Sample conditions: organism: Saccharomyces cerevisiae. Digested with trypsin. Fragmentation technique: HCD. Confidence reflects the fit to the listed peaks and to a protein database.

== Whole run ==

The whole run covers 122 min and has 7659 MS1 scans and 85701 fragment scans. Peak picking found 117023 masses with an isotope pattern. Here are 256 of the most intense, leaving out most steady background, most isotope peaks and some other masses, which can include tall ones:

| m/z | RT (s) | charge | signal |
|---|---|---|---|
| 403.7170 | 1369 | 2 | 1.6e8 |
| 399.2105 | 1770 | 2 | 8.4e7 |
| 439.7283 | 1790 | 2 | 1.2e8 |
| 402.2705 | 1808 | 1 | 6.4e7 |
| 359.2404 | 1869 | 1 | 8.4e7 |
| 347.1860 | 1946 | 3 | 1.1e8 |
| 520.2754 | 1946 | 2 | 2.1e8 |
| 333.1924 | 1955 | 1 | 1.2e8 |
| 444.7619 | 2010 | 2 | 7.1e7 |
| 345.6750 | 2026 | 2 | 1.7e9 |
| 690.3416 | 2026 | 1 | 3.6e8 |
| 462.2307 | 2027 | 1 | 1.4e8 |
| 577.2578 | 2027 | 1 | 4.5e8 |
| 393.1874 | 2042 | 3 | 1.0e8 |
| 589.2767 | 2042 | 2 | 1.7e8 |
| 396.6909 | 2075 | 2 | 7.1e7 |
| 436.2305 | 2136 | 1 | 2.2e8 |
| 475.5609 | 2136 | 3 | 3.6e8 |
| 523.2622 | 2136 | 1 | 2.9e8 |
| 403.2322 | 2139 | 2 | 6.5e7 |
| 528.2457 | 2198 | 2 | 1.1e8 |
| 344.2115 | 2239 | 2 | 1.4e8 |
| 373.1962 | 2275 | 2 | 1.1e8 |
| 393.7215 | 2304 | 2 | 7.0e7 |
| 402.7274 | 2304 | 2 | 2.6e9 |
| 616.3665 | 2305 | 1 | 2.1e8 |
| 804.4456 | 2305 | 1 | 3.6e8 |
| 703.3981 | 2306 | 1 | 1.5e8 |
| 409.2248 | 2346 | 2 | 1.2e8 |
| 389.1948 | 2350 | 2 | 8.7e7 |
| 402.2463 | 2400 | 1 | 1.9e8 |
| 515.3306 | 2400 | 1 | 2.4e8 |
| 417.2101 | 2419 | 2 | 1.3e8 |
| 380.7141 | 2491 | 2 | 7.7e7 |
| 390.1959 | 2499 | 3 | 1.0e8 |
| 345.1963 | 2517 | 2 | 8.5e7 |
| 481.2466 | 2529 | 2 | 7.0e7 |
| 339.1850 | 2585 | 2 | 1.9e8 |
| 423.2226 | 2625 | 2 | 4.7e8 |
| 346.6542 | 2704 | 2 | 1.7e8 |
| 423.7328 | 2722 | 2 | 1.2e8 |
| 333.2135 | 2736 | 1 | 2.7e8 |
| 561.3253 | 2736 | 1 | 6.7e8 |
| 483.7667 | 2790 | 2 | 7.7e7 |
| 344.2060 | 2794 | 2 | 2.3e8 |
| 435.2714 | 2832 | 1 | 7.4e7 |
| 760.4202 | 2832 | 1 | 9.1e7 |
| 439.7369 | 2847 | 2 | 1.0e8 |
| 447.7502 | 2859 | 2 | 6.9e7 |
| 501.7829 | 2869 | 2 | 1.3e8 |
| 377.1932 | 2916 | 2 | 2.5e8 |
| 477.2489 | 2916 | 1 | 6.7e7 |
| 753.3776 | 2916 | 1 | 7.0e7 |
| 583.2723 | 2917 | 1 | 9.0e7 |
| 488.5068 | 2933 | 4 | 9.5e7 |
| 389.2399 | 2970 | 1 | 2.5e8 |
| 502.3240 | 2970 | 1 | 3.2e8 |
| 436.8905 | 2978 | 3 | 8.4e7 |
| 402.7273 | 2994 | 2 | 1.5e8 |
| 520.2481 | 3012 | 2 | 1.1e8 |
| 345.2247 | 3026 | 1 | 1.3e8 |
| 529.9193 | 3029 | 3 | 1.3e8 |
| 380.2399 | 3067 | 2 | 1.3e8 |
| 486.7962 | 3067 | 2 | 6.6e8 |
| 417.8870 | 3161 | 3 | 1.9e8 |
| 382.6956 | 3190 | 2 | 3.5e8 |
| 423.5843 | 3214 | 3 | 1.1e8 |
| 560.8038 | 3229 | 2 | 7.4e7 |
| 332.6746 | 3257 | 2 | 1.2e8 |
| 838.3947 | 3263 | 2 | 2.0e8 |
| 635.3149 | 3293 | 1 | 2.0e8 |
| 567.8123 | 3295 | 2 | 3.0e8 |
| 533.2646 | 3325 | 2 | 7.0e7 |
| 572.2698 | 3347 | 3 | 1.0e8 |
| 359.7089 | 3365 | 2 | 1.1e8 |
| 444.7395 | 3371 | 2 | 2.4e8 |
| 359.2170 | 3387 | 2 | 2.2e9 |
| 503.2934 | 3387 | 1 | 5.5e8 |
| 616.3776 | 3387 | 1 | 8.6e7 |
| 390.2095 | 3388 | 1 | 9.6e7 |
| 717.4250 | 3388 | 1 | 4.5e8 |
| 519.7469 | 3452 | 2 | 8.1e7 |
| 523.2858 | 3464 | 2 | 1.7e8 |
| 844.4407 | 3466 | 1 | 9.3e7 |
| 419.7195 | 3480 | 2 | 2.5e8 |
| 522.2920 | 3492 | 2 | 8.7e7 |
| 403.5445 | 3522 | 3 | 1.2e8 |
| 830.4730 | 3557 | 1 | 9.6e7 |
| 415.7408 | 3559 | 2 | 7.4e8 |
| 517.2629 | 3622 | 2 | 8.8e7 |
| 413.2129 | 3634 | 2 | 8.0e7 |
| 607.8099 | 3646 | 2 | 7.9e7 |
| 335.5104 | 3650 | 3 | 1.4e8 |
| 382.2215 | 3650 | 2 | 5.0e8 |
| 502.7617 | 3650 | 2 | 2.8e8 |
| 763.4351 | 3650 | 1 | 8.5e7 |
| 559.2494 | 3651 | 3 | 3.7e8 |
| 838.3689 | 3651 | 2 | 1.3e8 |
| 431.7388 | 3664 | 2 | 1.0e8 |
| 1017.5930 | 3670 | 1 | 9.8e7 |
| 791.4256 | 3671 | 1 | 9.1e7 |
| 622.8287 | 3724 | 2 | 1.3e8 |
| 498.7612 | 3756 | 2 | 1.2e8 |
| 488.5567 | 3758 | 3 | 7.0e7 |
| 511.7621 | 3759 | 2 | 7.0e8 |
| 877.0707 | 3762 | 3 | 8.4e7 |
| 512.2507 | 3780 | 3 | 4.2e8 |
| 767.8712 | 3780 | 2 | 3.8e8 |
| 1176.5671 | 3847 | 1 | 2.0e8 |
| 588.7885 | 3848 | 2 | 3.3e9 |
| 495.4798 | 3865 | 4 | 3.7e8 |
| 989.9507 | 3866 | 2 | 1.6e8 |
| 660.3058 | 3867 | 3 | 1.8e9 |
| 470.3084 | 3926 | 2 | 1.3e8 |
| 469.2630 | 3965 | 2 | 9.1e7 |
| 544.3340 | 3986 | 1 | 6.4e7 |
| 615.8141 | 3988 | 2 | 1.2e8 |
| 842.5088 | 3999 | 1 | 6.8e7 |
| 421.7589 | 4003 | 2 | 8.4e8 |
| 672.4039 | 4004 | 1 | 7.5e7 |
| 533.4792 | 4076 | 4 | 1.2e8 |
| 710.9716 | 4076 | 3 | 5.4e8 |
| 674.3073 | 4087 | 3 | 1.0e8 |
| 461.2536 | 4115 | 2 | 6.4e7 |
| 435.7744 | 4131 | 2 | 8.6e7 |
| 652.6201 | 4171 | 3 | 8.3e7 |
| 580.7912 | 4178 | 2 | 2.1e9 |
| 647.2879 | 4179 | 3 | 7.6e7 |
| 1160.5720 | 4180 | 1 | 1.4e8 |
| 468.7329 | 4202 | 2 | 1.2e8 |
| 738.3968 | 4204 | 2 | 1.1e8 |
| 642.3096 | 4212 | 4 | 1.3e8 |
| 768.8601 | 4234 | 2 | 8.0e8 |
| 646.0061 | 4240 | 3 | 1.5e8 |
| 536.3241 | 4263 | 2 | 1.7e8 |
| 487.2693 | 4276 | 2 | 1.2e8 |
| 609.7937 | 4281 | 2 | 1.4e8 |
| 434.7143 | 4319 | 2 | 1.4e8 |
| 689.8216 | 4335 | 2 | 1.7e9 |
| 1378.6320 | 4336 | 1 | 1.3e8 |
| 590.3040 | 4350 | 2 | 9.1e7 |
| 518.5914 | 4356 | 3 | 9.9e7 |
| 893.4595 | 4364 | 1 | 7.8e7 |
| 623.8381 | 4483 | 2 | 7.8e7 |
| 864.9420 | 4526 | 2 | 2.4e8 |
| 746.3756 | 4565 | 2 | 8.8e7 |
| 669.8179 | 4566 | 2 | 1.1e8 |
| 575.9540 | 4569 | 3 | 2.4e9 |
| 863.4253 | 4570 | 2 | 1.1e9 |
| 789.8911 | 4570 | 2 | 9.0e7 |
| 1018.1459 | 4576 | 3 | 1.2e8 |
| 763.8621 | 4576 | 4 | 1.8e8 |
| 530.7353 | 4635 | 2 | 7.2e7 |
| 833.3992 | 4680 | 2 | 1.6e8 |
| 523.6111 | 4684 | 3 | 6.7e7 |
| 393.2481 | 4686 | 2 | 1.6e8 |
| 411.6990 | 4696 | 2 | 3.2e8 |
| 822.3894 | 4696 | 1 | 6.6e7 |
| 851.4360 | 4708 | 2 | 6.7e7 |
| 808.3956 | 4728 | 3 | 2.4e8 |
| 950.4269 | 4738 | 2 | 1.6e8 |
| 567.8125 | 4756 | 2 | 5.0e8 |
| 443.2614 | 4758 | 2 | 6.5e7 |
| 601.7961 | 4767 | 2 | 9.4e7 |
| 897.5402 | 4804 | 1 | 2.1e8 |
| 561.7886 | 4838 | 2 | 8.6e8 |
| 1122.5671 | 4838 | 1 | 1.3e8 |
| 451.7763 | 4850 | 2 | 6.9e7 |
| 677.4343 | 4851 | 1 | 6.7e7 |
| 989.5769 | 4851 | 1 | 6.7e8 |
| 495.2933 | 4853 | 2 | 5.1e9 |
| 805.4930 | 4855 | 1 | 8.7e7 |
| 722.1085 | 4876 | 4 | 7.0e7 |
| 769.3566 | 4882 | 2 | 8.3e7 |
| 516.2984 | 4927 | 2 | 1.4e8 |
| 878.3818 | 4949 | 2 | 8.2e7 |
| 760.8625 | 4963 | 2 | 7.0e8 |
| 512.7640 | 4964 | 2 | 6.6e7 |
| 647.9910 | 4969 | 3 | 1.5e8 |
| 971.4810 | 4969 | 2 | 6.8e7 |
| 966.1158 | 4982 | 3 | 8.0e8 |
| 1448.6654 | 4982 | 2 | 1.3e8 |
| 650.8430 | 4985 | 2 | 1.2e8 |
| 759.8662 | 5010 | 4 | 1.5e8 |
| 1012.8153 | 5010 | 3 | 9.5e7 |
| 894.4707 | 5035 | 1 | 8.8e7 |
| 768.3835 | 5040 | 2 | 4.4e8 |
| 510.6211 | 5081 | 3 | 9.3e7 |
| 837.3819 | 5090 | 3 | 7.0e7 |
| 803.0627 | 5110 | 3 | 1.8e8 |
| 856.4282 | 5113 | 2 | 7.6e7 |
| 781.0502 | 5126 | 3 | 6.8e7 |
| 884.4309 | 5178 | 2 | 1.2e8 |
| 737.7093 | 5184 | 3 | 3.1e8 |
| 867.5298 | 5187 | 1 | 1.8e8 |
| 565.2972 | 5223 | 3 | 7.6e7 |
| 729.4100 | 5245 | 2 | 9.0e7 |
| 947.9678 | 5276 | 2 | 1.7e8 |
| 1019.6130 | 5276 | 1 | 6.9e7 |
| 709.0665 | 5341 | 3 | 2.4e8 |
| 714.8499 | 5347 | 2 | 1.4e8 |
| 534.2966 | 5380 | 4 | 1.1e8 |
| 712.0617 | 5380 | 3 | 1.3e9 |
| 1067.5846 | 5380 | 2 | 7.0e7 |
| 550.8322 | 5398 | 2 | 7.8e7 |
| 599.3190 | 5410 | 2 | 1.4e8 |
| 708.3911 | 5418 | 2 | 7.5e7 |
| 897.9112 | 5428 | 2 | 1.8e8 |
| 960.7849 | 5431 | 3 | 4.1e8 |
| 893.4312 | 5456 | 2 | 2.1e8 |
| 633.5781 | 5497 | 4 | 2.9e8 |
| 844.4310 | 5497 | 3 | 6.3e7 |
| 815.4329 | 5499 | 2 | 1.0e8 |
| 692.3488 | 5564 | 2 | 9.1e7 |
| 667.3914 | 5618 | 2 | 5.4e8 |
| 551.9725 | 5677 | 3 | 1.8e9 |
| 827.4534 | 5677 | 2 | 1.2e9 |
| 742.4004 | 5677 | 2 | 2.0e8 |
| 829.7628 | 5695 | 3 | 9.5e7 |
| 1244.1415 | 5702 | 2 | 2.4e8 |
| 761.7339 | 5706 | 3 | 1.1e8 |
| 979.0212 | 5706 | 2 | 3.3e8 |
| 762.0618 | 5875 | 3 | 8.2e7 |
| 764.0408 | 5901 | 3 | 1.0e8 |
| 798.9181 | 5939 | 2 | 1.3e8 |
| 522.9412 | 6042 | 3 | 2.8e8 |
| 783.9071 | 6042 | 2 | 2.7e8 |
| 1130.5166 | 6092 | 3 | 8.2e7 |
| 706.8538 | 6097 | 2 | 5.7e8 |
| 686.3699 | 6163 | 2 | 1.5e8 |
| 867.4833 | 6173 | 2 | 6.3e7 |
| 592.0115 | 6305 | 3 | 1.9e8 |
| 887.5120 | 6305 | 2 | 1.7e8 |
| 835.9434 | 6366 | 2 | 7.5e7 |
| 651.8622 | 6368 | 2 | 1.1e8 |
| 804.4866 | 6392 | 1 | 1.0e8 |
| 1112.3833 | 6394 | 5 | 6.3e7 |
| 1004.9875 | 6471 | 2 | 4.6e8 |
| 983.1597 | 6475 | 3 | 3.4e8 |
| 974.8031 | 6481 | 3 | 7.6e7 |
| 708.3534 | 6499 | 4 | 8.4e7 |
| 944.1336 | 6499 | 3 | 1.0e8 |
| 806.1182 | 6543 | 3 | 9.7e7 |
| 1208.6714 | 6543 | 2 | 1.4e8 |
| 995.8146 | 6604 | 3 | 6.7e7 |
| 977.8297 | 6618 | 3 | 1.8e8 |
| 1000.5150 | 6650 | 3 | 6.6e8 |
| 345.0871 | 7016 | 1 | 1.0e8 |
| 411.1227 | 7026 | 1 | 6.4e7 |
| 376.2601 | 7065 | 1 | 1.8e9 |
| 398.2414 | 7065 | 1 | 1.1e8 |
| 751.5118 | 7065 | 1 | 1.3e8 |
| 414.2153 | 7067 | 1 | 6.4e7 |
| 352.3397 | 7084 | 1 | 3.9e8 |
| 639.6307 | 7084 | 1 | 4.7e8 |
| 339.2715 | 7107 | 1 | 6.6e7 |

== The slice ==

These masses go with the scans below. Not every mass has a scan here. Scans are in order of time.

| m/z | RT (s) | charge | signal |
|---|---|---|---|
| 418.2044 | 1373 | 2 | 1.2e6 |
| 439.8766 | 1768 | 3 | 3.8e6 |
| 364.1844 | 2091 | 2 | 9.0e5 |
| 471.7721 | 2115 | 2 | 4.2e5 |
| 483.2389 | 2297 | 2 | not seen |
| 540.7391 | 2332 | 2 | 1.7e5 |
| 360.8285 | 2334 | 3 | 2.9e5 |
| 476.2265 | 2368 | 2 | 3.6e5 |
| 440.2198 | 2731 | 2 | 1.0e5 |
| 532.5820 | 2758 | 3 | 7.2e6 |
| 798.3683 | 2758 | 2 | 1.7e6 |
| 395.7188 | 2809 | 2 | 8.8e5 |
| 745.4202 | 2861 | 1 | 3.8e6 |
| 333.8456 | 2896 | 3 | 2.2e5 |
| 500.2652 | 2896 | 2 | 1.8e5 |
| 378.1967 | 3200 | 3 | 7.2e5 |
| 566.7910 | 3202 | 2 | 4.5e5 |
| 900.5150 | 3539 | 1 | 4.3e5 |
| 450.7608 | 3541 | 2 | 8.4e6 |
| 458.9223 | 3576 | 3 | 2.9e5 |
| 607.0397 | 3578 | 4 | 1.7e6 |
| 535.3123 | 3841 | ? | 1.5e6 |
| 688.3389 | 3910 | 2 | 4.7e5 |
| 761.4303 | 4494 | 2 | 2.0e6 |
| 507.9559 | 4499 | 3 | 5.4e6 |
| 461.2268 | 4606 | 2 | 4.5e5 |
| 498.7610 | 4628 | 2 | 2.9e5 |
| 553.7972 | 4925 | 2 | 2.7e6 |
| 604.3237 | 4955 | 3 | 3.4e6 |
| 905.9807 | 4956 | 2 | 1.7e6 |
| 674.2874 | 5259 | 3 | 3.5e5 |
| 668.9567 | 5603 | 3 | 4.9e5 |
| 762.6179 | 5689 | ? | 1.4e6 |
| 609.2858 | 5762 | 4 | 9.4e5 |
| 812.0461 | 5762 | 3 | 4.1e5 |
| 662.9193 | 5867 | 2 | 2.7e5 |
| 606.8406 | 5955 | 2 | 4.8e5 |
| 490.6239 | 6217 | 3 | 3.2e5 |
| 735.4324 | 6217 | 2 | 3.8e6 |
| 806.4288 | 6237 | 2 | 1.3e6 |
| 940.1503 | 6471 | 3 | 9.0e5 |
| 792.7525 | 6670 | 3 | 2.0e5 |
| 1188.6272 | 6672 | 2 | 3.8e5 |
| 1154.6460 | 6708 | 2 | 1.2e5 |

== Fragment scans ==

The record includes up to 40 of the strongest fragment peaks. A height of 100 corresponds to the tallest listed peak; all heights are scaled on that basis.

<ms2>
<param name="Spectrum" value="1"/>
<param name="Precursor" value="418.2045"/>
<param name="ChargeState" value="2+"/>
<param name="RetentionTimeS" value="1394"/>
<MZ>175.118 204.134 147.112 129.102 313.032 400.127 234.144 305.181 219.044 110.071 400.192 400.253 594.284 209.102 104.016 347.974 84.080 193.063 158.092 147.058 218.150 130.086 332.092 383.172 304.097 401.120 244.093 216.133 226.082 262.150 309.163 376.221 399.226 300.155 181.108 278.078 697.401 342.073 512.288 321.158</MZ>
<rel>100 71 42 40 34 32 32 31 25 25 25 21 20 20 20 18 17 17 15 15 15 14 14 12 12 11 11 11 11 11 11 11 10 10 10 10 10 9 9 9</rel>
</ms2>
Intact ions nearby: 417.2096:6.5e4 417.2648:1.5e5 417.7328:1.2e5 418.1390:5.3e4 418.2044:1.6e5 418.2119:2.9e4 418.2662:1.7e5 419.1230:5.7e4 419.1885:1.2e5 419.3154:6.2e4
Assignment: unidentified

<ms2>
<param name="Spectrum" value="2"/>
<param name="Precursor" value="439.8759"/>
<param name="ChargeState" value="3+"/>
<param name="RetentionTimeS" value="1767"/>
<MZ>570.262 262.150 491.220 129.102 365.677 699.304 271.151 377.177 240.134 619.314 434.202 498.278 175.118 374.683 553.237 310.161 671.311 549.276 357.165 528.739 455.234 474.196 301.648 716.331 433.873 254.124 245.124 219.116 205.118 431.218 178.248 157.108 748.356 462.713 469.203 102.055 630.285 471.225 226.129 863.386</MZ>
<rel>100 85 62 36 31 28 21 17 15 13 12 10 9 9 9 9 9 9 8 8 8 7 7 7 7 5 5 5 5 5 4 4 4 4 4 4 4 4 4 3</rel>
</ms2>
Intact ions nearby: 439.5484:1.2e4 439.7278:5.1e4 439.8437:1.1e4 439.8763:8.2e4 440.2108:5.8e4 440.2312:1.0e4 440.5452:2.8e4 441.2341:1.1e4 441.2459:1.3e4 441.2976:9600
Assignment: RNPSDEKNDSR
How sure: 0.99
Peak assignments:
ion	m/z
E immonium	102.055
y1-18	157.108
y1	175.118
b4-18^2	219.116
y2-17	245.124
b2-17	254.124
y2	262.150
b2	271.151
y5-17^2	301.648
y5^2	310.161
y6-18^2	365.677
y6^2	374.683
y3	377.177
precursor-18^3	433.873
precursor-17^3	434.202
b4	455.234
b8-17^2	462.713
b8^2	471.225
y4-17	474.196
y4	491.220
b9^2	528.739
b5-17	553.237
b5	570.262
y5	619.314
a6	671.311
b6	699.304
y6	748.356
y7	863.386

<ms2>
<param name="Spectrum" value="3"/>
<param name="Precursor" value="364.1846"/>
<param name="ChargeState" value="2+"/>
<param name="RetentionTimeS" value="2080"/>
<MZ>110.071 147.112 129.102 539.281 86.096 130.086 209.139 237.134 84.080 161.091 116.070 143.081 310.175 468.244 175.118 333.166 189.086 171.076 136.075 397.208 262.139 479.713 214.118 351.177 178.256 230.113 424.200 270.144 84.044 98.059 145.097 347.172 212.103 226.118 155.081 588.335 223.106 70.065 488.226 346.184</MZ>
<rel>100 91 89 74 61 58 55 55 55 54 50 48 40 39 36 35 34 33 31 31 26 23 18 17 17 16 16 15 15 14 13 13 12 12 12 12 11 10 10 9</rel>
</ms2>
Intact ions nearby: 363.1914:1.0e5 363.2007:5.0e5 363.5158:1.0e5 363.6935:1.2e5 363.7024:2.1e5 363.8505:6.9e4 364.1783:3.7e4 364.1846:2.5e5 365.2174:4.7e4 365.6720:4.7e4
Assignment: STAASYK
How sure: 0.98
Peak assignments:
ion	m/z
K-17 immonium	84.080
y1-18	129.102
y1-17	130.086
Y immonium	136.075
y1	147.112
a2	161.091
b2-18	171.076
b2	189.086
int AAS-18	212.103
int AAS	230.113
y5^2	270.144
y2	310.175
y3	397.208
y4	468.244
y5	539.281

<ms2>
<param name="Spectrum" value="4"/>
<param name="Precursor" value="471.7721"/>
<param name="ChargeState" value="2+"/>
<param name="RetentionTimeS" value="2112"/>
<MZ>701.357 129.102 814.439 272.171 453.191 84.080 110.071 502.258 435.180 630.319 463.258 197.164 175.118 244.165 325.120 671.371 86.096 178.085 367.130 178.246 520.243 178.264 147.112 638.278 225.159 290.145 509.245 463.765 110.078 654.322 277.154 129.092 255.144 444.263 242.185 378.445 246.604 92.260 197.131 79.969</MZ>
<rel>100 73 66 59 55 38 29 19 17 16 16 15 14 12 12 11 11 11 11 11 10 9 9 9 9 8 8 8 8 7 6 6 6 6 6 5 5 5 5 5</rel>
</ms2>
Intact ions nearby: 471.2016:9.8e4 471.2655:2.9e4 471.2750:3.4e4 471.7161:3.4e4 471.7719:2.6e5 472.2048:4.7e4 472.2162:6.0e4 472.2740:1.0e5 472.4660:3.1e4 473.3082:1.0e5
Assignment: KLAQTEPR
How sure: 0.99
Peak assignments:
ion	m/z
K-17 immonium	84.080
L/I immonium	86.096
y1	175.118
b2-17	225.159
b2	242.185
y2-17	255.144
y2	272.171
precursor-17^2	463.258
y4	502.258
y5	630.319
b6	671.371
y6	701.357
y7	814.439

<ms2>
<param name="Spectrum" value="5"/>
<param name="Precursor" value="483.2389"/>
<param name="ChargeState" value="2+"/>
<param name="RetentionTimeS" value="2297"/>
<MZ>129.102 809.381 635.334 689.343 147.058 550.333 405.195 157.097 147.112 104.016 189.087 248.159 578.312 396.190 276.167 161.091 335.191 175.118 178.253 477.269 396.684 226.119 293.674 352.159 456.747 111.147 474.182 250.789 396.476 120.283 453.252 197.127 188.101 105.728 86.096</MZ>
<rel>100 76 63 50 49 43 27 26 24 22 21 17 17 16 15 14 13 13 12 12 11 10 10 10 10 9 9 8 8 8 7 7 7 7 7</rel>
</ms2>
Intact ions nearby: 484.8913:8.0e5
Assignment: GVC[+71.0371]GTAASTK
How sure: 0.90
Peak assignments:
ion	m/z
a2	129.102
y1	147.112
b2	157.097
int ST-28	161.091
int ST	189.087
y2	248.159
y3	335.191
y8-18^2	396.190
y8-17^2	396.684
y8^2	405.195
y5	477.269
y6	578.312
y7	635.334
y8	809.381

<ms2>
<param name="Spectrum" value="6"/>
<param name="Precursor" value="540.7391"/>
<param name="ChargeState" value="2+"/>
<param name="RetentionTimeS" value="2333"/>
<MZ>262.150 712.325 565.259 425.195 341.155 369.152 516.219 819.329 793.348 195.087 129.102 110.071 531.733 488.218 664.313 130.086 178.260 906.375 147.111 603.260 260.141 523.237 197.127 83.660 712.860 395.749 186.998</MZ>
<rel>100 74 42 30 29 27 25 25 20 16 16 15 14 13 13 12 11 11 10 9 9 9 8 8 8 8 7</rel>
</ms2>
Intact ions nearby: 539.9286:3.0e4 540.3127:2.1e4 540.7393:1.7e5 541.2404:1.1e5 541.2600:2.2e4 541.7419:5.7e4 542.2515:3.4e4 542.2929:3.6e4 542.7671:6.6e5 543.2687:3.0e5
Assignment: SSGHFSTDSR
How sure: 0.99
Peak assignments:
ion	m/z
H immonium	110.071
int GH	195.087
y2	262.150
a4	341.155
b4	369.152
y7^2	425.195
y9-18^2	488.218
b5	516.219
precursor-18^2	531.733
y5	565.259
b6	603.260
y6	712.325
b8	819.329

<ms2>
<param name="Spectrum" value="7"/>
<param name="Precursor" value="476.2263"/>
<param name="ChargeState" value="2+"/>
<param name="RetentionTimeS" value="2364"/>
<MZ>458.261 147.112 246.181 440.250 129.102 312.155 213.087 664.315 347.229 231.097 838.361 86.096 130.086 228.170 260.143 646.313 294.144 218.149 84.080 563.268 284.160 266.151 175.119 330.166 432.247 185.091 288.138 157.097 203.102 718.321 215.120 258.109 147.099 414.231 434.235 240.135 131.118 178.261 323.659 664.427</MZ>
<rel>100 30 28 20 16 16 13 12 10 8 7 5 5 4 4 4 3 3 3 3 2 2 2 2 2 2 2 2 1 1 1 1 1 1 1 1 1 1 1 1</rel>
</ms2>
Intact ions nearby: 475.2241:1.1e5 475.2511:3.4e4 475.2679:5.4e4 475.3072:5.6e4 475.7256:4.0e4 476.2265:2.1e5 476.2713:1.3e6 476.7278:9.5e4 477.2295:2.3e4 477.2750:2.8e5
Assignment: LC[+71.0371]TSEEAK
How sure: 0.90
Peak assignments:
ion	m/z
K-17 immonium	84.080
L/I immonium	86.096
y1-18	129.102
y1-17	130.086
y1	147.112
y2	218.149
a2	260.143
b2	288.138
y6-18^2	323.659
y3-17	330.166
y5	563.268
y6	664.315
y7	838.361

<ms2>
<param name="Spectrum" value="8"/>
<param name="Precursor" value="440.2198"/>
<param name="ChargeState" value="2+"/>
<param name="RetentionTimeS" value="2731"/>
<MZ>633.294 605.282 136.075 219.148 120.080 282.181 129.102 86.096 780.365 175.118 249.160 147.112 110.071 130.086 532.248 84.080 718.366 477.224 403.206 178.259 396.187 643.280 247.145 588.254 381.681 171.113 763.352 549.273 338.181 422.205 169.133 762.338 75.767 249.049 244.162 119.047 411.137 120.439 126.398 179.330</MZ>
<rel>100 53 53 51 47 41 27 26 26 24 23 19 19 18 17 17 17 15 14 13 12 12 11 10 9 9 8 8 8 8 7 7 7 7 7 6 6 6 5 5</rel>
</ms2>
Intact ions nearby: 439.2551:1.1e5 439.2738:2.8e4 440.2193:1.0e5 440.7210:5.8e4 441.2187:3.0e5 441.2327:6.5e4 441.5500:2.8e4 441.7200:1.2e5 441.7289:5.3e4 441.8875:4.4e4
Assignment: VFTENNR
How sure: 0.98
Peak assignments:
ion	m/z
F immonium	120.080
y1	175.118
a2	219.148
b2	247.145
y6-18^2	381.681
y3	403.206
y4	532.248
y5	633.294
y6	780.365

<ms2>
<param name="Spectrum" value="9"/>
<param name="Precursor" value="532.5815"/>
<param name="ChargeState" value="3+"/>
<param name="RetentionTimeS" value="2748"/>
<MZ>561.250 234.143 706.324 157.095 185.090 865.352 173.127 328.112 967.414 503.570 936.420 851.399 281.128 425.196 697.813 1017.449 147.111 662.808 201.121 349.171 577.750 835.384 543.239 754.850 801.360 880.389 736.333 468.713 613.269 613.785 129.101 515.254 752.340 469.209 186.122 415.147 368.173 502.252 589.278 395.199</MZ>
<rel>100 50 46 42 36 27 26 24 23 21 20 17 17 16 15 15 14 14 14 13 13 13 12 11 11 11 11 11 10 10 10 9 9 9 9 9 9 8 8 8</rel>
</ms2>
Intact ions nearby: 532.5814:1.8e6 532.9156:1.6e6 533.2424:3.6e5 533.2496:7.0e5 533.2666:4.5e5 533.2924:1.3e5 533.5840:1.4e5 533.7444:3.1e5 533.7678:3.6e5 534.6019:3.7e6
Assignment: SPSVAHNENVPDDSK
How sure: 0.99
Peak assignments:
ion	m/z
y1-18	129.101
y1	147.111
a2	157.095
b2	185.090
y2	234.143
y5^2	281.128
int PDD	328.112
y3	349.171
int PDDS	415.147
b9^2	468.713
y14^3	503.570
y5-18	543.239
y5	561.250
y10^2	577.750
y11^2	613.269
y12^2	662.808
y13-17^2	697.813
y13^2	706.324
y14^2	754.850
b9	936.420
y9	1017.449

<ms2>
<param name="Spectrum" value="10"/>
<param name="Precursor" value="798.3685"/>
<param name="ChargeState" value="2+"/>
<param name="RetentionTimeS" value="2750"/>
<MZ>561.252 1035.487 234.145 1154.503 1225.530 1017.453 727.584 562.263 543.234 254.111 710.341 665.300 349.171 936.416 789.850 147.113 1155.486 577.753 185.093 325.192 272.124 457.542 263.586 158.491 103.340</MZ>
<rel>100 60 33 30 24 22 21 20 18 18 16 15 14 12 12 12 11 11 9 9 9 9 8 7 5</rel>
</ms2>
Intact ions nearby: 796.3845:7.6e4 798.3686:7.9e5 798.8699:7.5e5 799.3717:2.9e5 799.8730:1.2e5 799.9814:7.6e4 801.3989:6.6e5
The same neutral mass as scan 9, at another charge and at about the same time. The peaks in common include that scan's b2, b9, y1, y2, y3, y5, y9 and y10^2.
Assignment: SPSVAHNENVPDDSK
How sure: 0.99
Peak assignments:
ion	m/z
y1	147.113
b2	185.093
y2	234.145
b3-18	254.111
b3	272.124
y3	349.171
y5-18	543.234
y5	561.252
y10^2	577.753
precursor-17^2	789.850
b9	936.416
y9	1017.453
b10	1035.487
y10	1154.503
y11	1225.530

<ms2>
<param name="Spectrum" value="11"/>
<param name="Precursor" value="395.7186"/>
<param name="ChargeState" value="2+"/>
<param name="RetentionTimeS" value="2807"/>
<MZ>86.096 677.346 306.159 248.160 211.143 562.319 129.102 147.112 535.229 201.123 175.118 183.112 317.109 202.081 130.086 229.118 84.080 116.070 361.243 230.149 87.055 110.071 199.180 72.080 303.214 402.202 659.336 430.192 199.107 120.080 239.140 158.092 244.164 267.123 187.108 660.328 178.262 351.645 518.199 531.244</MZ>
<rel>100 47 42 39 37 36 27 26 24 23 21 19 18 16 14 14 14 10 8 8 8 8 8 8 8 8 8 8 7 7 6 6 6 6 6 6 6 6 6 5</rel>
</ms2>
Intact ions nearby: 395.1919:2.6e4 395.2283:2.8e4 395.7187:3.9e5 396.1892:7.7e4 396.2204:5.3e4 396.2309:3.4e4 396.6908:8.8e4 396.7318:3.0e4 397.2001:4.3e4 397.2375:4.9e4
Assignment: LDSNITK
How sure: 0.98
Peak assignments:
ion	m/z
K-17 immonium	84.080
L/I immonium	86.096
N immonium	87.055
y1-18	129.102
y1-17	130.086
y1	147.112
a2	201.123
int SN	202.081
b2	229.118
y2-18	230.149
y2	248.160
int DSN	317.109
y3	361.243
b4	430.192
y5	562.319
y6-18	659.336
y6	677.346

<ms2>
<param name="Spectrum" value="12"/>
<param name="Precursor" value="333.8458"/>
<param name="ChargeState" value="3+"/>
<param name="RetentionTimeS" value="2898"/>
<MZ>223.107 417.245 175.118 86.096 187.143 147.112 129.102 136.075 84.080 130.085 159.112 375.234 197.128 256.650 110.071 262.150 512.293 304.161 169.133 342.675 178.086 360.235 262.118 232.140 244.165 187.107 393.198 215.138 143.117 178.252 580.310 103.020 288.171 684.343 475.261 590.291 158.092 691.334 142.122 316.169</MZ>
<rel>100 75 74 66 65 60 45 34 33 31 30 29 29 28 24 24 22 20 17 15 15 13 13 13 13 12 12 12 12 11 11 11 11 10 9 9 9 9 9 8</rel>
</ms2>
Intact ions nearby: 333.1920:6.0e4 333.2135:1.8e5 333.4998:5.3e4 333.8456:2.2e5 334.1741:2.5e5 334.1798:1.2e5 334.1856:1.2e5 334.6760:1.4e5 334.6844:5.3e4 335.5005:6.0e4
Assignment: TLTGDHLSR
How sure: 0.99
Peak assignments:
ion	m/z
L/I immonium	86.096
H immonium	110.071
y1-17	158.092
y1	175.118
a2	187.143
b2-18	197.128
b2	215.138
y4^2	256.650
y2	262.150
y6^2	342.675
y3	375.234
y7^2	393.198
y4	512.293
y6	684.343

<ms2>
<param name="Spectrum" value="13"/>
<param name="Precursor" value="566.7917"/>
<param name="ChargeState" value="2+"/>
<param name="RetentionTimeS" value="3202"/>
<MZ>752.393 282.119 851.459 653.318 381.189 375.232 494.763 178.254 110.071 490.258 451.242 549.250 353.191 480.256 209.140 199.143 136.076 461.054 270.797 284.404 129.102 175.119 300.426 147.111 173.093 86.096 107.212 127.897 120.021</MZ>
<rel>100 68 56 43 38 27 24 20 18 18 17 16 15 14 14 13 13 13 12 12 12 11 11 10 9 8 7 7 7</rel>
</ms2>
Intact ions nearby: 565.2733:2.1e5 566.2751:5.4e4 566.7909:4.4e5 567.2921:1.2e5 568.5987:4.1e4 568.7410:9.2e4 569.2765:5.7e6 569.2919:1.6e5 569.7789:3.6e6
Assignment: GSHVVYN(+0.98)SIR
How sure: 0.98
Peak assignments:
ion	m/z
L/I immonium	86.096
H immonium	110.071
Y immonium	136.076
y1	175.119
int VV	199.143
b3	282.119
a4	353.191
y3	375.232
b4	381.189
b5	480.256
y4	490.258
y8^2	494.763
y5	653.318
y6	752.393
y7	851.459

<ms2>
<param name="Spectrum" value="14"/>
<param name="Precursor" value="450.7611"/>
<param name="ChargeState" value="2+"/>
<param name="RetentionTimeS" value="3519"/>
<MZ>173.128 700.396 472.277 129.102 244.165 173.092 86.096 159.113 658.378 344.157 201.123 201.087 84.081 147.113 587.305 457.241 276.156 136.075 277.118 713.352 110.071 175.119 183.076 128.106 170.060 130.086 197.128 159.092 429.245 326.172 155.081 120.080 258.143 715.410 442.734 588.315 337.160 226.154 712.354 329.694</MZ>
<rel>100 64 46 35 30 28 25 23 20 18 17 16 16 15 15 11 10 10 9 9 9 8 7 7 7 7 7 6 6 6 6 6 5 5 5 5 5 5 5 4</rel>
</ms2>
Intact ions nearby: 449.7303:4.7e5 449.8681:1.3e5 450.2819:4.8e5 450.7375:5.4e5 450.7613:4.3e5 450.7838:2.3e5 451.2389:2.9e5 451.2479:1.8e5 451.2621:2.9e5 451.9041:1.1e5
Assignment: SIGSQALPK
How sure: 0.95
Peak assignments:
ion	m/z
K-17 immonium	84.081
L/I immonium	86.096
y1-18	129.102
y1-17	130.086
y1	147.113
a2	173.128
b2	201.123
y2-18	226.154
y2	244.165
b3	258.143
int GSQA	344.157
y7	700.396

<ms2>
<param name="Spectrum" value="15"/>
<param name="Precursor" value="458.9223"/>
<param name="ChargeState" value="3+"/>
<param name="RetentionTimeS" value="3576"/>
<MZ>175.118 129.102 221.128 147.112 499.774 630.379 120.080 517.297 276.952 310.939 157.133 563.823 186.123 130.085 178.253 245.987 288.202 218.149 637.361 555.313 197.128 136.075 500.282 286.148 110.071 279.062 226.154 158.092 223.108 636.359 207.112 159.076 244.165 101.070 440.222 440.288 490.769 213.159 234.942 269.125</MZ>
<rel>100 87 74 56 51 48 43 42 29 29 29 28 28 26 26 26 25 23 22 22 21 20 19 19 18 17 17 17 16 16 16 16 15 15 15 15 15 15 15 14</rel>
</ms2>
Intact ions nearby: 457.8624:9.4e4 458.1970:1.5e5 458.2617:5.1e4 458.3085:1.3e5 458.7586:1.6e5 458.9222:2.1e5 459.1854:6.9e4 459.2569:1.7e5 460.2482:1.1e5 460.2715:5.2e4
Assignment: TFKPHQLQTFK
How sure: 0.99
Peak assignments:
ion	m/z
Q immonium	101.070
H immonium	110.071
F immonium	120.080
y1-18	129.102
y1-17	130.085
y1	147.112
a2	221.128
b8^2	490.769
y8^2	499.774
y9-17^2	555.313
y9^2	563.823
y5	636.359
y10^2	637.361

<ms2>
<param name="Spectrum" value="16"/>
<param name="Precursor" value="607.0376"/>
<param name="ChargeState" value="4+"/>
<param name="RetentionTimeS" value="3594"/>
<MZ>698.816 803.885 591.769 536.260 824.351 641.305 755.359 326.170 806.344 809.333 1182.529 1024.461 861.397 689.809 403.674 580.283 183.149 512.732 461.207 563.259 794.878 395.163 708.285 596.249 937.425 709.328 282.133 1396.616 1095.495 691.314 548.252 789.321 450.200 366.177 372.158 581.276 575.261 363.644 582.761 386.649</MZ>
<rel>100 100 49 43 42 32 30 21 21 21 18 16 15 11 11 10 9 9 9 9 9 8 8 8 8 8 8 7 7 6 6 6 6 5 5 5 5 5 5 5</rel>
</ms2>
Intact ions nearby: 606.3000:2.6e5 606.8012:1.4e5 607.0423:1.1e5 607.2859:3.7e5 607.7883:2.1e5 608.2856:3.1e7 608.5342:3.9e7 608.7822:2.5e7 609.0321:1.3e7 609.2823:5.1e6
Assignment: EVQTTQDPLDISASKTEEC[+71.0371]EK with an M+3 precursor
How sure: 0.65
Close rivals: EVQTTQ[+0.9840]DPLDISASKTEEC[+71.0371]EK with an M+2 precursor (prob. 0.15); EVQ[+0.9840]TTQDPLDISASKTEEC[+71.0371]EK with an M+2 precursor (prob. 0.10)
Peak assignments (top candidate):
ion	m/z
int DPL	326.170
y3	450.200
y8^2	512.732
y9^2	548.252
y10-18^2	582.761
y10^2	591.769
y5	708.285
y6	809.333
y7	937.425
y8	1024.461
y9	1095.495
y10	1182.529

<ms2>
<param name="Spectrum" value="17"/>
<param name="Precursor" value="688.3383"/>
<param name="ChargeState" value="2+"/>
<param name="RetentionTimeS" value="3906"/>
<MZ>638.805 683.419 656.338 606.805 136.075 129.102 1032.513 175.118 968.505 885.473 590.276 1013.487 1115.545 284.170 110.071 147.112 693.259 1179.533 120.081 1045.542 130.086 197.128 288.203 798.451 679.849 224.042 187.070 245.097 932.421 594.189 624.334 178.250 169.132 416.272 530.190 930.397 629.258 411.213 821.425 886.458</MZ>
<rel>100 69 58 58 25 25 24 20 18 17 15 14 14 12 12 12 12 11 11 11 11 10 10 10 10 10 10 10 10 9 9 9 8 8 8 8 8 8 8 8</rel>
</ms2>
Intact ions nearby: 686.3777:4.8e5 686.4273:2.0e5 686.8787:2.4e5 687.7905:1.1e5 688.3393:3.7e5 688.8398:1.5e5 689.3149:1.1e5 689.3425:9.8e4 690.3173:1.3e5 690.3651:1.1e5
Assignment: VPM(+15.99)M(+15.99)SDPQAVLR
How sure: 0.99
Peak assignments:
ion	m/z
a2	169.132
y1	175.118
b2	197.128
int PM(+15.99)	245.097
y2	288.203
y10^2	590.276
int PM(+15.99)M(+15.99)SD	594.189
y11-64^2	606.805
b6-64	629.258
y11^2	638.805
precursor-64^2	656.338
y6	683.419
b6	693.259
y7	798.451
y8	885.473
y9	1032.513
y10-64	1115.545
y10	1179.533

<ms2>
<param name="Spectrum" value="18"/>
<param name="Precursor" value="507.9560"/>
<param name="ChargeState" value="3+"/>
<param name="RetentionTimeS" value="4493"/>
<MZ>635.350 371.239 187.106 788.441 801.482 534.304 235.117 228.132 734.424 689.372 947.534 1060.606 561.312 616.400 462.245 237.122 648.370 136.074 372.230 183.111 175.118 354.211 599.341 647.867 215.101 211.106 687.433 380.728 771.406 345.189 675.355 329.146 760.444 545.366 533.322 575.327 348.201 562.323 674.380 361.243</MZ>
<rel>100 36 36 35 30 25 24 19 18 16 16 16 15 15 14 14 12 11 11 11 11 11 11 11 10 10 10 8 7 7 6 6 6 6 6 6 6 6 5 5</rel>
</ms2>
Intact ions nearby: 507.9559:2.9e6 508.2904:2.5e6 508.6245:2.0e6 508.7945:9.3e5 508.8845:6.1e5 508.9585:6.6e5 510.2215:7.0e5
Assignment: LNPHINVVTYPVR
How sure: 0.99
Peak assignments:
ion	m/z
Y immonium	136.074
y1	175.118
b2-17	211.106
b2	228.132
int PH	235.117
b6^2	345.189
int PHI	348.201
y3-17	354.211
y3	371.239
b4	462.245
y4	534.304
int PHINV	561.312
b5	575.327
y10^2	599.341
y5	635.350
y11^2	647.867
y11^2 M+1	648.370
b12^2	674.380
b6	689.372
y6	734.424
a7	760.444
b7-17	771.406
b7	788.441
y8	947.534
y9	1060.606

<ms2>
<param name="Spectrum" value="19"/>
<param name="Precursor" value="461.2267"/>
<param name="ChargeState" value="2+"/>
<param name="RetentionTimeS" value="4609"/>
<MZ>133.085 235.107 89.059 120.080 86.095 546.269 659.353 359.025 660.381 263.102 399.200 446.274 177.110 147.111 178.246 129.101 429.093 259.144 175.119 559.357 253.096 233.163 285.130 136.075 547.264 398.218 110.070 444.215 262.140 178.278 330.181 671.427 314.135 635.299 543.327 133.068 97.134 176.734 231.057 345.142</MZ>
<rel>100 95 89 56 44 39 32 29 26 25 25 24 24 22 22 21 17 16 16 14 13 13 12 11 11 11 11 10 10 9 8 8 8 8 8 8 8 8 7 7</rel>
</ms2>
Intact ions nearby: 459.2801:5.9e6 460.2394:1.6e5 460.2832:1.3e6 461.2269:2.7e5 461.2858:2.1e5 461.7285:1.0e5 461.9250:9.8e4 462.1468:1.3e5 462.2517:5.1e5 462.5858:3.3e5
Assignment: DFLFHDK
How sure: 0.98
Peak assignments:
ion	m/z
L/I immonium	86.095
H immonium	110.070
F immonium	120.080
y1	147.111
a2	235.107
y2	262.140
b2	263.102
y5^2	330.181
int LFH	398.218
y3	399.200
y4	546.269
y5	659.353

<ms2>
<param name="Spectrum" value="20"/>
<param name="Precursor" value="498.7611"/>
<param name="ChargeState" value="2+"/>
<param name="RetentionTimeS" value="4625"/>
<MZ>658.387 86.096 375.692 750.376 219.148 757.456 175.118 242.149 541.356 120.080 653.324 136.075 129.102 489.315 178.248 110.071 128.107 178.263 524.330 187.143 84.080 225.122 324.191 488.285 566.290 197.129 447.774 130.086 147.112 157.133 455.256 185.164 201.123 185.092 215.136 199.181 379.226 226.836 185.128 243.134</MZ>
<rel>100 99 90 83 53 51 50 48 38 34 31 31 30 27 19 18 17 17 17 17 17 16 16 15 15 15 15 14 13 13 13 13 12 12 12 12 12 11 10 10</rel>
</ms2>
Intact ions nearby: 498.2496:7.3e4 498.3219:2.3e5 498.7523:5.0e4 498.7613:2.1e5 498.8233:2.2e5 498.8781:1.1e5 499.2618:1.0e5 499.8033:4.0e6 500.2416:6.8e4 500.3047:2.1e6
Assignment: FVPSLYDR
How sure: 0.98
Peak assignments:
ion	m/z
L/I immonium	86.096
F immonium	120.080
Y immonium	136.075
y1	175.118
int PS	185.092
int VP	197.129
int SL	201.123
a2	219.148
y6^2	375.692
y4	566.290
y5	653.324
y6	750.376

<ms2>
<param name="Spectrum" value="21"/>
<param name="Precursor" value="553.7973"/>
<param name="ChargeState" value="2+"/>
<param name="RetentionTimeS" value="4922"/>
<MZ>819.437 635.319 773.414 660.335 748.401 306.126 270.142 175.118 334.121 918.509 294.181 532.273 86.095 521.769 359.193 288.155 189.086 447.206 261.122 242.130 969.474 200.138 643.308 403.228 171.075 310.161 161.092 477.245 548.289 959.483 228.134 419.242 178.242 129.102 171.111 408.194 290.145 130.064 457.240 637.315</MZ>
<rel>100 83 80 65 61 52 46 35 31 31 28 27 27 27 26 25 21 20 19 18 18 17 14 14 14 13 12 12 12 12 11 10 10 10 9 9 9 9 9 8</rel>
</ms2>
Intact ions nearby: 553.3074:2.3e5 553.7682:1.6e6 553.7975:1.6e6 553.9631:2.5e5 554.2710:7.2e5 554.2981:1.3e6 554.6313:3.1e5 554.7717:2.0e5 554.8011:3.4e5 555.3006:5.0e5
Assignment: STVAISEIMR
How sure: 0.99
Peak assignments:
ion	m/z
L/I immonium	86.095
a2	161.092
b2-18	171.075
int VA	171.111
y1	175.118
b2	189.086
b3-18	270.142
b3	288.155
b4	359.193
y3	419.242
y4	548.289
y5	635.319
y6	748.401
y7	819.437
y8	918.509
Likely co-fragmented peptide: M(+15.99)WLQEIDR [z=2] - y2 290.145, b2 334.121, y3 403.228, b3 447.206, y4 532.273, y5 660.335, y6 773.414

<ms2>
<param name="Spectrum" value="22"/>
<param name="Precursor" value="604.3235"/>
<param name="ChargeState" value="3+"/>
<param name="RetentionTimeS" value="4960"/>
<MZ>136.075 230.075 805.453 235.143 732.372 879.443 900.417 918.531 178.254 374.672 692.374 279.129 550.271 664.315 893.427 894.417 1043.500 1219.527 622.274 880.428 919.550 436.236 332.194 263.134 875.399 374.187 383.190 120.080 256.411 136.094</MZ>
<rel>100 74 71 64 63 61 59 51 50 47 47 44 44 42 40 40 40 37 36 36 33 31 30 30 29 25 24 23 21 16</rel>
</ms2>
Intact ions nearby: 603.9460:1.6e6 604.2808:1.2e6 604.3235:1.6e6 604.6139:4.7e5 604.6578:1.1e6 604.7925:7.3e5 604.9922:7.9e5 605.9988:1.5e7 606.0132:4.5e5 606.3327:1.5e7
Assignment: HANLNNTQIINFVANK
How sure: 0.99
Peak assignments:
ion	m/z
F immonium	120.080
y3	332.194
b7-18^2	374.187
b7-17^2	374.672
b7^2	383.190
b4	436.236
b5	550.271
b6	664.315
y6	692.374
y7	805.453
b8-18	875.399
b8	893.427
y8	918.531

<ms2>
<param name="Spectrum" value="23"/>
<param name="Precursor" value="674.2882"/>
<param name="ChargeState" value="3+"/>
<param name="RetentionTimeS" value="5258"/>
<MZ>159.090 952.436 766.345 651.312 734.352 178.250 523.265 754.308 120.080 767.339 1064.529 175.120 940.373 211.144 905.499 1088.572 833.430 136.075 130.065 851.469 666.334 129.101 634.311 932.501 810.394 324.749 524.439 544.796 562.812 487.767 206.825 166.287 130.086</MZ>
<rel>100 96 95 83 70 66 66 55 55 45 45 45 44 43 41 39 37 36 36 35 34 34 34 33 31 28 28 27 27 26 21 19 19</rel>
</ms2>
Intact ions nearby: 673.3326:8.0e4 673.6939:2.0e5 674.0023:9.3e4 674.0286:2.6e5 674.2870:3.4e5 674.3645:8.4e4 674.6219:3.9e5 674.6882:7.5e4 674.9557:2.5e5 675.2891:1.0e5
Assignment: KDSEFM(+15.99)WEWDQGYQR
How sure: 0.99
Peak assignments:
ion	m/z
F immonium	120.080
Y immonium	136.075
W immonium	159.090
y1	175.120
y4	523.265
y5	651.312
b6	754.308
y6	766.345
b7	940.373
y7	952.436

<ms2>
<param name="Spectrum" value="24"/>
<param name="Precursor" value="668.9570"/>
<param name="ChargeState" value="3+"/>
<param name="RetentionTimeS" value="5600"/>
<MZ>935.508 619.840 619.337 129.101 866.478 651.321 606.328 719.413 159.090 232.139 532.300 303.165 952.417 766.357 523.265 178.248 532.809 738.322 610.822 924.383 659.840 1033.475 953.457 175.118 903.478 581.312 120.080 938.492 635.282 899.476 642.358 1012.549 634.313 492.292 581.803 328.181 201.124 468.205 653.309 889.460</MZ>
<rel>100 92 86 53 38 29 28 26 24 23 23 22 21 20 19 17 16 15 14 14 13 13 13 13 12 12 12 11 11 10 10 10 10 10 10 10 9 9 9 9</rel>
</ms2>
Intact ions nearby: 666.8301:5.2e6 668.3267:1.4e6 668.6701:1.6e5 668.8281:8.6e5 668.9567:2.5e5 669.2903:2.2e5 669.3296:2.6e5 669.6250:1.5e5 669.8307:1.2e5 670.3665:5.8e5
Compared with scan 23, this peptide measures about 15.99 Da lighter. Recurring here: that scan's y1, y4, y5, y6 and y7. Moved by the same mass: that scan's b6 to 738.322, b7 to 924.383.
Assignment: KDSEFMWEWDQGYQR
How sure: 0.99
Peak assignments:
ion	m/z
F immonium	120.080
W immonium	159.090
y1	175.118
a3	303.165
y7-17^2	468.205
y4	523.265
y5	651.321
b6	738.322
y6	766.357
b7	924.383
y7	952.417

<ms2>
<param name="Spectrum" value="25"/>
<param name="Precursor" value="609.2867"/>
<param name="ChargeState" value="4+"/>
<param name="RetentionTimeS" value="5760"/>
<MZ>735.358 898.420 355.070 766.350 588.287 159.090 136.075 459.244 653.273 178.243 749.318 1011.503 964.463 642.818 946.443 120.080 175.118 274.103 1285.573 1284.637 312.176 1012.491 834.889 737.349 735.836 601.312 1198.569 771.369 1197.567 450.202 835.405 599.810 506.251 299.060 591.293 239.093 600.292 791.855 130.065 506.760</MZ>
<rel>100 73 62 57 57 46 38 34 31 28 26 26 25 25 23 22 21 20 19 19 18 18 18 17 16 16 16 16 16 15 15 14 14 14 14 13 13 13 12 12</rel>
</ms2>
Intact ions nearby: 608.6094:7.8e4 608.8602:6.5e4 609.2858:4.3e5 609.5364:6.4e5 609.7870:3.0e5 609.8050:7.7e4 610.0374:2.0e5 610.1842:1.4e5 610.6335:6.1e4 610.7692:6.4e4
Assignment: TNQGHDLPTWSGELYFEFHR
How sure: 0.99
Peak assignments:
ion	m/z
F immonium	120.080
Y immonium	136.075
W immonium	159.090
y1	175.118
int SGE	274.103
y2	312.176
y3	459.244
y7^2	506.251
y4	588.287
b6	653.273
y5	735.358
y11^2	735.836
b7-17	749.318
b7	766.350
y13^2	834.889
y6	898.420
b9-18	946.443
b9	964.463
y7	1011.503
y9	1197.567
y9 M+1	1198.569

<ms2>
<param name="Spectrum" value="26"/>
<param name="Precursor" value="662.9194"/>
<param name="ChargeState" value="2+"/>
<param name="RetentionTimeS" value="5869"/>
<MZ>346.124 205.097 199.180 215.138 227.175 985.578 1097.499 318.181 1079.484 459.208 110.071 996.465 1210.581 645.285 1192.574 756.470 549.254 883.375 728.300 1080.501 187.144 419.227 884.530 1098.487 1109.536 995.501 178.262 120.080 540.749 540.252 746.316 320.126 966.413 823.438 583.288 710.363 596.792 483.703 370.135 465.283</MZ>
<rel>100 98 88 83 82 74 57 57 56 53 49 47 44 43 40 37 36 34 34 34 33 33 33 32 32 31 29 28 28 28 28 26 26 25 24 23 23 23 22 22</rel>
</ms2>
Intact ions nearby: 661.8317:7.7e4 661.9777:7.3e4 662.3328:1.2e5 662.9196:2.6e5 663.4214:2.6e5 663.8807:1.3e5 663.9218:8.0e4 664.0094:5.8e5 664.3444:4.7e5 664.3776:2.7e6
Assignment: LIITQLNVALAR
How sure: 0.90
Peak assignments:
ion	m/z
a2	199.180
b2	227.175
y7	756.470
y8	884.530
y9	985.578

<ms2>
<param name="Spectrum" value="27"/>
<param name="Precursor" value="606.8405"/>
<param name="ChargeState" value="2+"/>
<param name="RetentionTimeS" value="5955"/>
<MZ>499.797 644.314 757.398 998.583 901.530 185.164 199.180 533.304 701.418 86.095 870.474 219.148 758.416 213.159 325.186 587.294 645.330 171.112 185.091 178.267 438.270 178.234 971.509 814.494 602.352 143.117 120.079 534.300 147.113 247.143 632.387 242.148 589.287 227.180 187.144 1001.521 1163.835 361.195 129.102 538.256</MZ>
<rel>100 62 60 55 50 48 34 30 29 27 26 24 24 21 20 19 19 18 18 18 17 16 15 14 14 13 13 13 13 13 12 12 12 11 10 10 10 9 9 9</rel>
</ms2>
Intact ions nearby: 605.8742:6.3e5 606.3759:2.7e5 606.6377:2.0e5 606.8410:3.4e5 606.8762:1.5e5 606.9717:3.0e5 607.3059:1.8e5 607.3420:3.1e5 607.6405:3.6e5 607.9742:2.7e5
Assignment: GLATILGPEWR
How sure: 0.99
Peak assignments:
ion	m/z
L/I immonium	86.095
a2	143.117
b2	171.112
b3	242.148
b4-18	325.186
y2	361.195
b5-18	438.270
y4	587.294
y5	644.314
y6	757.398
y7	870.474
y8	971.509

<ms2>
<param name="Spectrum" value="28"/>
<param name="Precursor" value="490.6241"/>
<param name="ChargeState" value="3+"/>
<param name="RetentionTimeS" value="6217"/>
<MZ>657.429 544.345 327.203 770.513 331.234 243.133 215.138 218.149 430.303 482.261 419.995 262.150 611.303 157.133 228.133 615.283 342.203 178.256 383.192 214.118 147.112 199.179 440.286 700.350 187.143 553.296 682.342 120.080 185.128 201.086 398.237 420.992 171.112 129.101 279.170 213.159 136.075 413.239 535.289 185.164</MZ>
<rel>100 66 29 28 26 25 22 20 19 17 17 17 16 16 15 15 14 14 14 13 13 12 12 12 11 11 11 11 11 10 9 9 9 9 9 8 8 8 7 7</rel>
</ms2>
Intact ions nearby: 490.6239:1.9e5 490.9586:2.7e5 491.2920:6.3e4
Assignment: LEVAESAIINVLAK
How sure: 0.99
Peak assignments:
ion	m/z
y1-18	129.101
y1	147.112
int AI-28	157.133
int VA	171.112
int AI	185.128
int VL-28	185.164
int AE	201.086
int VL	213.159
int NV	214.118
a2	215.138
y2	218.149
int IN	228.133
b2	243.133
int INV	327.203
y3	331.234
b3	342.203
int NVLA	398.237
b4	413.239
y4	430.303
int IINV	440.286
y5	544.345
b6-18	611.303
y6	657.429
b7-18	682.342
b7	700.350
y7	770.513

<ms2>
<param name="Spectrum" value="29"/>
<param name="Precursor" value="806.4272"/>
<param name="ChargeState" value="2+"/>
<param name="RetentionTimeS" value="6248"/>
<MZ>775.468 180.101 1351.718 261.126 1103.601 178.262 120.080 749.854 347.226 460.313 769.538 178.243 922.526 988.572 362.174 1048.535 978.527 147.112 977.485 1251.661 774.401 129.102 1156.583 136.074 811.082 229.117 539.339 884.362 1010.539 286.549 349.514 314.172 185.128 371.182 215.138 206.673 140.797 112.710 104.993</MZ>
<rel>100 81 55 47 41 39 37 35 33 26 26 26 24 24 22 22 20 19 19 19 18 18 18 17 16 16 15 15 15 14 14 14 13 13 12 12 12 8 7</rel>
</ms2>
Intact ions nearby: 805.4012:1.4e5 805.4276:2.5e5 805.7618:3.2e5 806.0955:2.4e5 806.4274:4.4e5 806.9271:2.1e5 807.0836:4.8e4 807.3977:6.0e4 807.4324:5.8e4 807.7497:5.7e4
Assignment: LM(+15.99)TFDNVPFAISLK
How sure: 0.99
Peak assignments:
ion	m/z
F immonium	120.080
y1-18	129.102
y1	147.112
int AI	185.128
b2	261.126
y3	347.226
b3	362.174
y4	460.313
y7	775.468
y9	988.572
y10	1103.601
y12	1351.718

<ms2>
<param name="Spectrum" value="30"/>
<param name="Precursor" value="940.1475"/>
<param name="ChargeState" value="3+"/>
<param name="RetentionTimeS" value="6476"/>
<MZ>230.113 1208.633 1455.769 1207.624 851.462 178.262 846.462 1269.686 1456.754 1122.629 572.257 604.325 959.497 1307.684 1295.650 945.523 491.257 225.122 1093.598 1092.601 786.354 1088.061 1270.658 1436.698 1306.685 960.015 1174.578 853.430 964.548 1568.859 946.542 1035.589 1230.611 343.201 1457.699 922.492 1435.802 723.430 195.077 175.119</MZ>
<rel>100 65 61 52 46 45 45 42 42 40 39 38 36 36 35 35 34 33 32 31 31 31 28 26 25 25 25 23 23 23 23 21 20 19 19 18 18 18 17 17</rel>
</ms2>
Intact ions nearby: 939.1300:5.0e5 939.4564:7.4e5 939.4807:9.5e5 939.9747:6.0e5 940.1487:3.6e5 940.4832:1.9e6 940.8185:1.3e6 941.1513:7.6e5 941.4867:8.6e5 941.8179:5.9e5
Assignment: TQLQC[+71.0371]SGLPNHLWFSAIEFSTIVR
How sure: 0.90
Peak assignments:
ion	m/z
y1	175.119
b2	230.113
b3	343.201
y7	851.462
y8-18	946.542
y8	964.548
y9	1035.589
y10	1122.629
y20^2	1174.578
y11	1269.686
y12	1455.769
y13	1568.859

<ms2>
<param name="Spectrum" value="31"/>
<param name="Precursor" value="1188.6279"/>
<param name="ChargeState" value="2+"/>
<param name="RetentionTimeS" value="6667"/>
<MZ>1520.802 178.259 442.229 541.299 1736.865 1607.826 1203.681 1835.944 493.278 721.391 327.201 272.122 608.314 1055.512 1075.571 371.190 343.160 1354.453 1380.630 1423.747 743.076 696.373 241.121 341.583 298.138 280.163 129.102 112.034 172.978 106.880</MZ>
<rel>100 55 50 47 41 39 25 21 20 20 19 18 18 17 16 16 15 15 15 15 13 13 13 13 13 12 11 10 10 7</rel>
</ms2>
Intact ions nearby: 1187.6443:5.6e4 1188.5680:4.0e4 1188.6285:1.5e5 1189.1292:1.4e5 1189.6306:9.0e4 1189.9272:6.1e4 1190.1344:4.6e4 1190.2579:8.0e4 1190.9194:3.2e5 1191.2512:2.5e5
Assignment: DVGVAVVESPGYLGQALLDQFAK
How sure: 0.99
Peak assignments:
ion	m/z
y1-18	129.102
b3	272.122
int VGVA	327.201
b4	371.190
b5	442.229
y4	493.278
b6	541.299
y5	608.314
y6	721.391
y11	1203.681
y13	1423.747
y14	1520.802
y15	1607.826
y16	1736.865
y17	1835.944

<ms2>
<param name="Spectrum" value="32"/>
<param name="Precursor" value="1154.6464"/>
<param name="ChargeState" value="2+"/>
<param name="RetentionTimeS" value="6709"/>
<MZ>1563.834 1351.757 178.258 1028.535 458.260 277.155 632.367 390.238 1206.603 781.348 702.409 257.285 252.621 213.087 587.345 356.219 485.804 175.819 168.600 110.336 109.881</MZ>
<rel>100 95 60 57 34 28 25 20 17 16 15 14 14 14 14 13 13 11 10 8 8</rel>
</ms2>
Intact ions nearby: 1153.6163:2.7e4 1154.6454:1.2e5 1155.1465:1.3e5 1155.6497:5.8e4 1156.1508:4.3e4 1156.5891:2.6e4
Assignment: IYLLELPDPLIPNDVSDILR
How sure: 0.90
Peak assignments:
ion	m/z
int PD	213.087
b2	277.155
int LLE	356.219
b3	390.238
b5	632.367
y6	702.409
y9	1028.535
y12	1351.757
y14	1563.834

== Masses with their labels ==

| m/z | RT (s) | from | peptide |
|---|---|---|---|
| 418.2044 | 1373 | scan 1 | no label |
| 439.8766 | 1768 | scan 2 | RNPSDEKNDSR |
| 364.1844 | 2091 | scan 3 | STAASYK |
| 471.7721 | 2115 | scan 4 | KLAQTEPR |
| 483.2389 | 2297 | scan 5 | GVC[+71.0371]GTAASTK |
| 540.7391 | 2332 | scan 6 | SSGHFSTDSR |
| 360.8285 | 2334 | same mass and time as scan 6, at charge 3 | SSGHFSTDSR |
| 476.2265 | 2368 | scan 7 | LC[+71.0371]TSEEAK |
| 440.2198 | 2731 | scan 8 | VFTENNR |
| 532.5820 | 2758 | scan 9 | SPSVAHNENVPDDSK |
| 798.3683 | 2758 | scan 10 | SPSVAHNENVPDDSK |
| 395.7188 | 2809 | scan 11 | LDSNITK |
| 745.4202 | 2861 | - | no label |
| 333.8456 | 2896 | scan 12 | TLTGDHLSR |
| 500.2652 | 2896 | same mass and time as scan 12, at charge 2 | TLTGDHLSR |
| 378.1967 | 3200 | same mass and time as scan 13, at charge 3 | GSHVVYN(+0.98)SIR |
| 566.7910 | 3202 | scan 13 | GSHVVYN(+0.98)SIR |
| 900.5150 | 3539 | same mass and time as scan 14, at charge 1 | SIGSQALPK |
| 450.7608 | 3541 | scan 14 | SIGSQALPK |
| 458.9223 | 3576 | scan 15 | TFKPHQLQTFK |
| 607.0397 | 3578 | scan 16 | EVQTTQDPLDISASKTEEC[+71.0371]EK with an M+3 precursor (uncertain) |
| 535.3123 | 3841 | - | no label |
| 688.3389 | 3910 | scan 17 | VPM(+15.99)M(+15.99)SDPQAVLR |
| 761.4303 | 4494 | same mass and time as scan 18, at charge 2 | LNPHINVVTYPVR |
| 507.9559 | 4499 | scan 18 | LNPHINVVTYPVR |
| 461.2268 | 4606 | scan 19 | DFLFHDK |
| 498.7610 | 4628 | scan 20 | FVPSLYDR |
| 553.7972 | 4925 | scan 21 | STVAISEIMR |
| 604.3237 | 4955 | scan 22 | HANLNNTQIINFVANK |
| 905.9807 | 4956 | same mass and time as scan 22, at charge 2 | HANLNNTQIINFVANK |
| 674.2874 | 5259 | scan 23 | KDSEFM(+15.99)WEWDQGYQR |
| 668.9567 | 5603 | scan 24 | KDSEFMWEWDQGYQR |
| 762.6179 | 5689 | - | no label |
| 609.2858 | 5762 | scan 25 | TNQGHDLPTWSGELYFEFHR |
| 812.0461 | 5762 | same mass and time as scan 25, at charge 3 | TNQGHDLPTWSGELYFEFHR |
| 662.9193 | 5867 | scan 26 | LIITQLNVALAR |
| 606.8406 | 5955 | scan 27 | GLATILGPEWR |
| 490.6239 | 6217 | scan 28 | LEVAESAIINVLAK |
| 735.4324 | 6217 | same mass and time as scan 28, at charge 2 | LEVAESAIINVLAK |
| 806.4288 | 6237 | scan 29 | LM(+15.99)TFDNVPFAISLK |
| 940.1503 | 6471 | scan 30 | TQLQC[+71.0371]SGLPNHLWFSAIEFSTIVR |
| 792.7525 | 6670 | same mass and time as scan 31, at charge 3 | DVGVAVVESPGYLGQALLDQFAK |
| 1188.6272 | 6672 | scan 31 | DVGVAVVESPGYLGQALLDQFAK |
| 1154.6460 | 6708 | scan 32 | IYLLELPDPLIPNDVSDILR |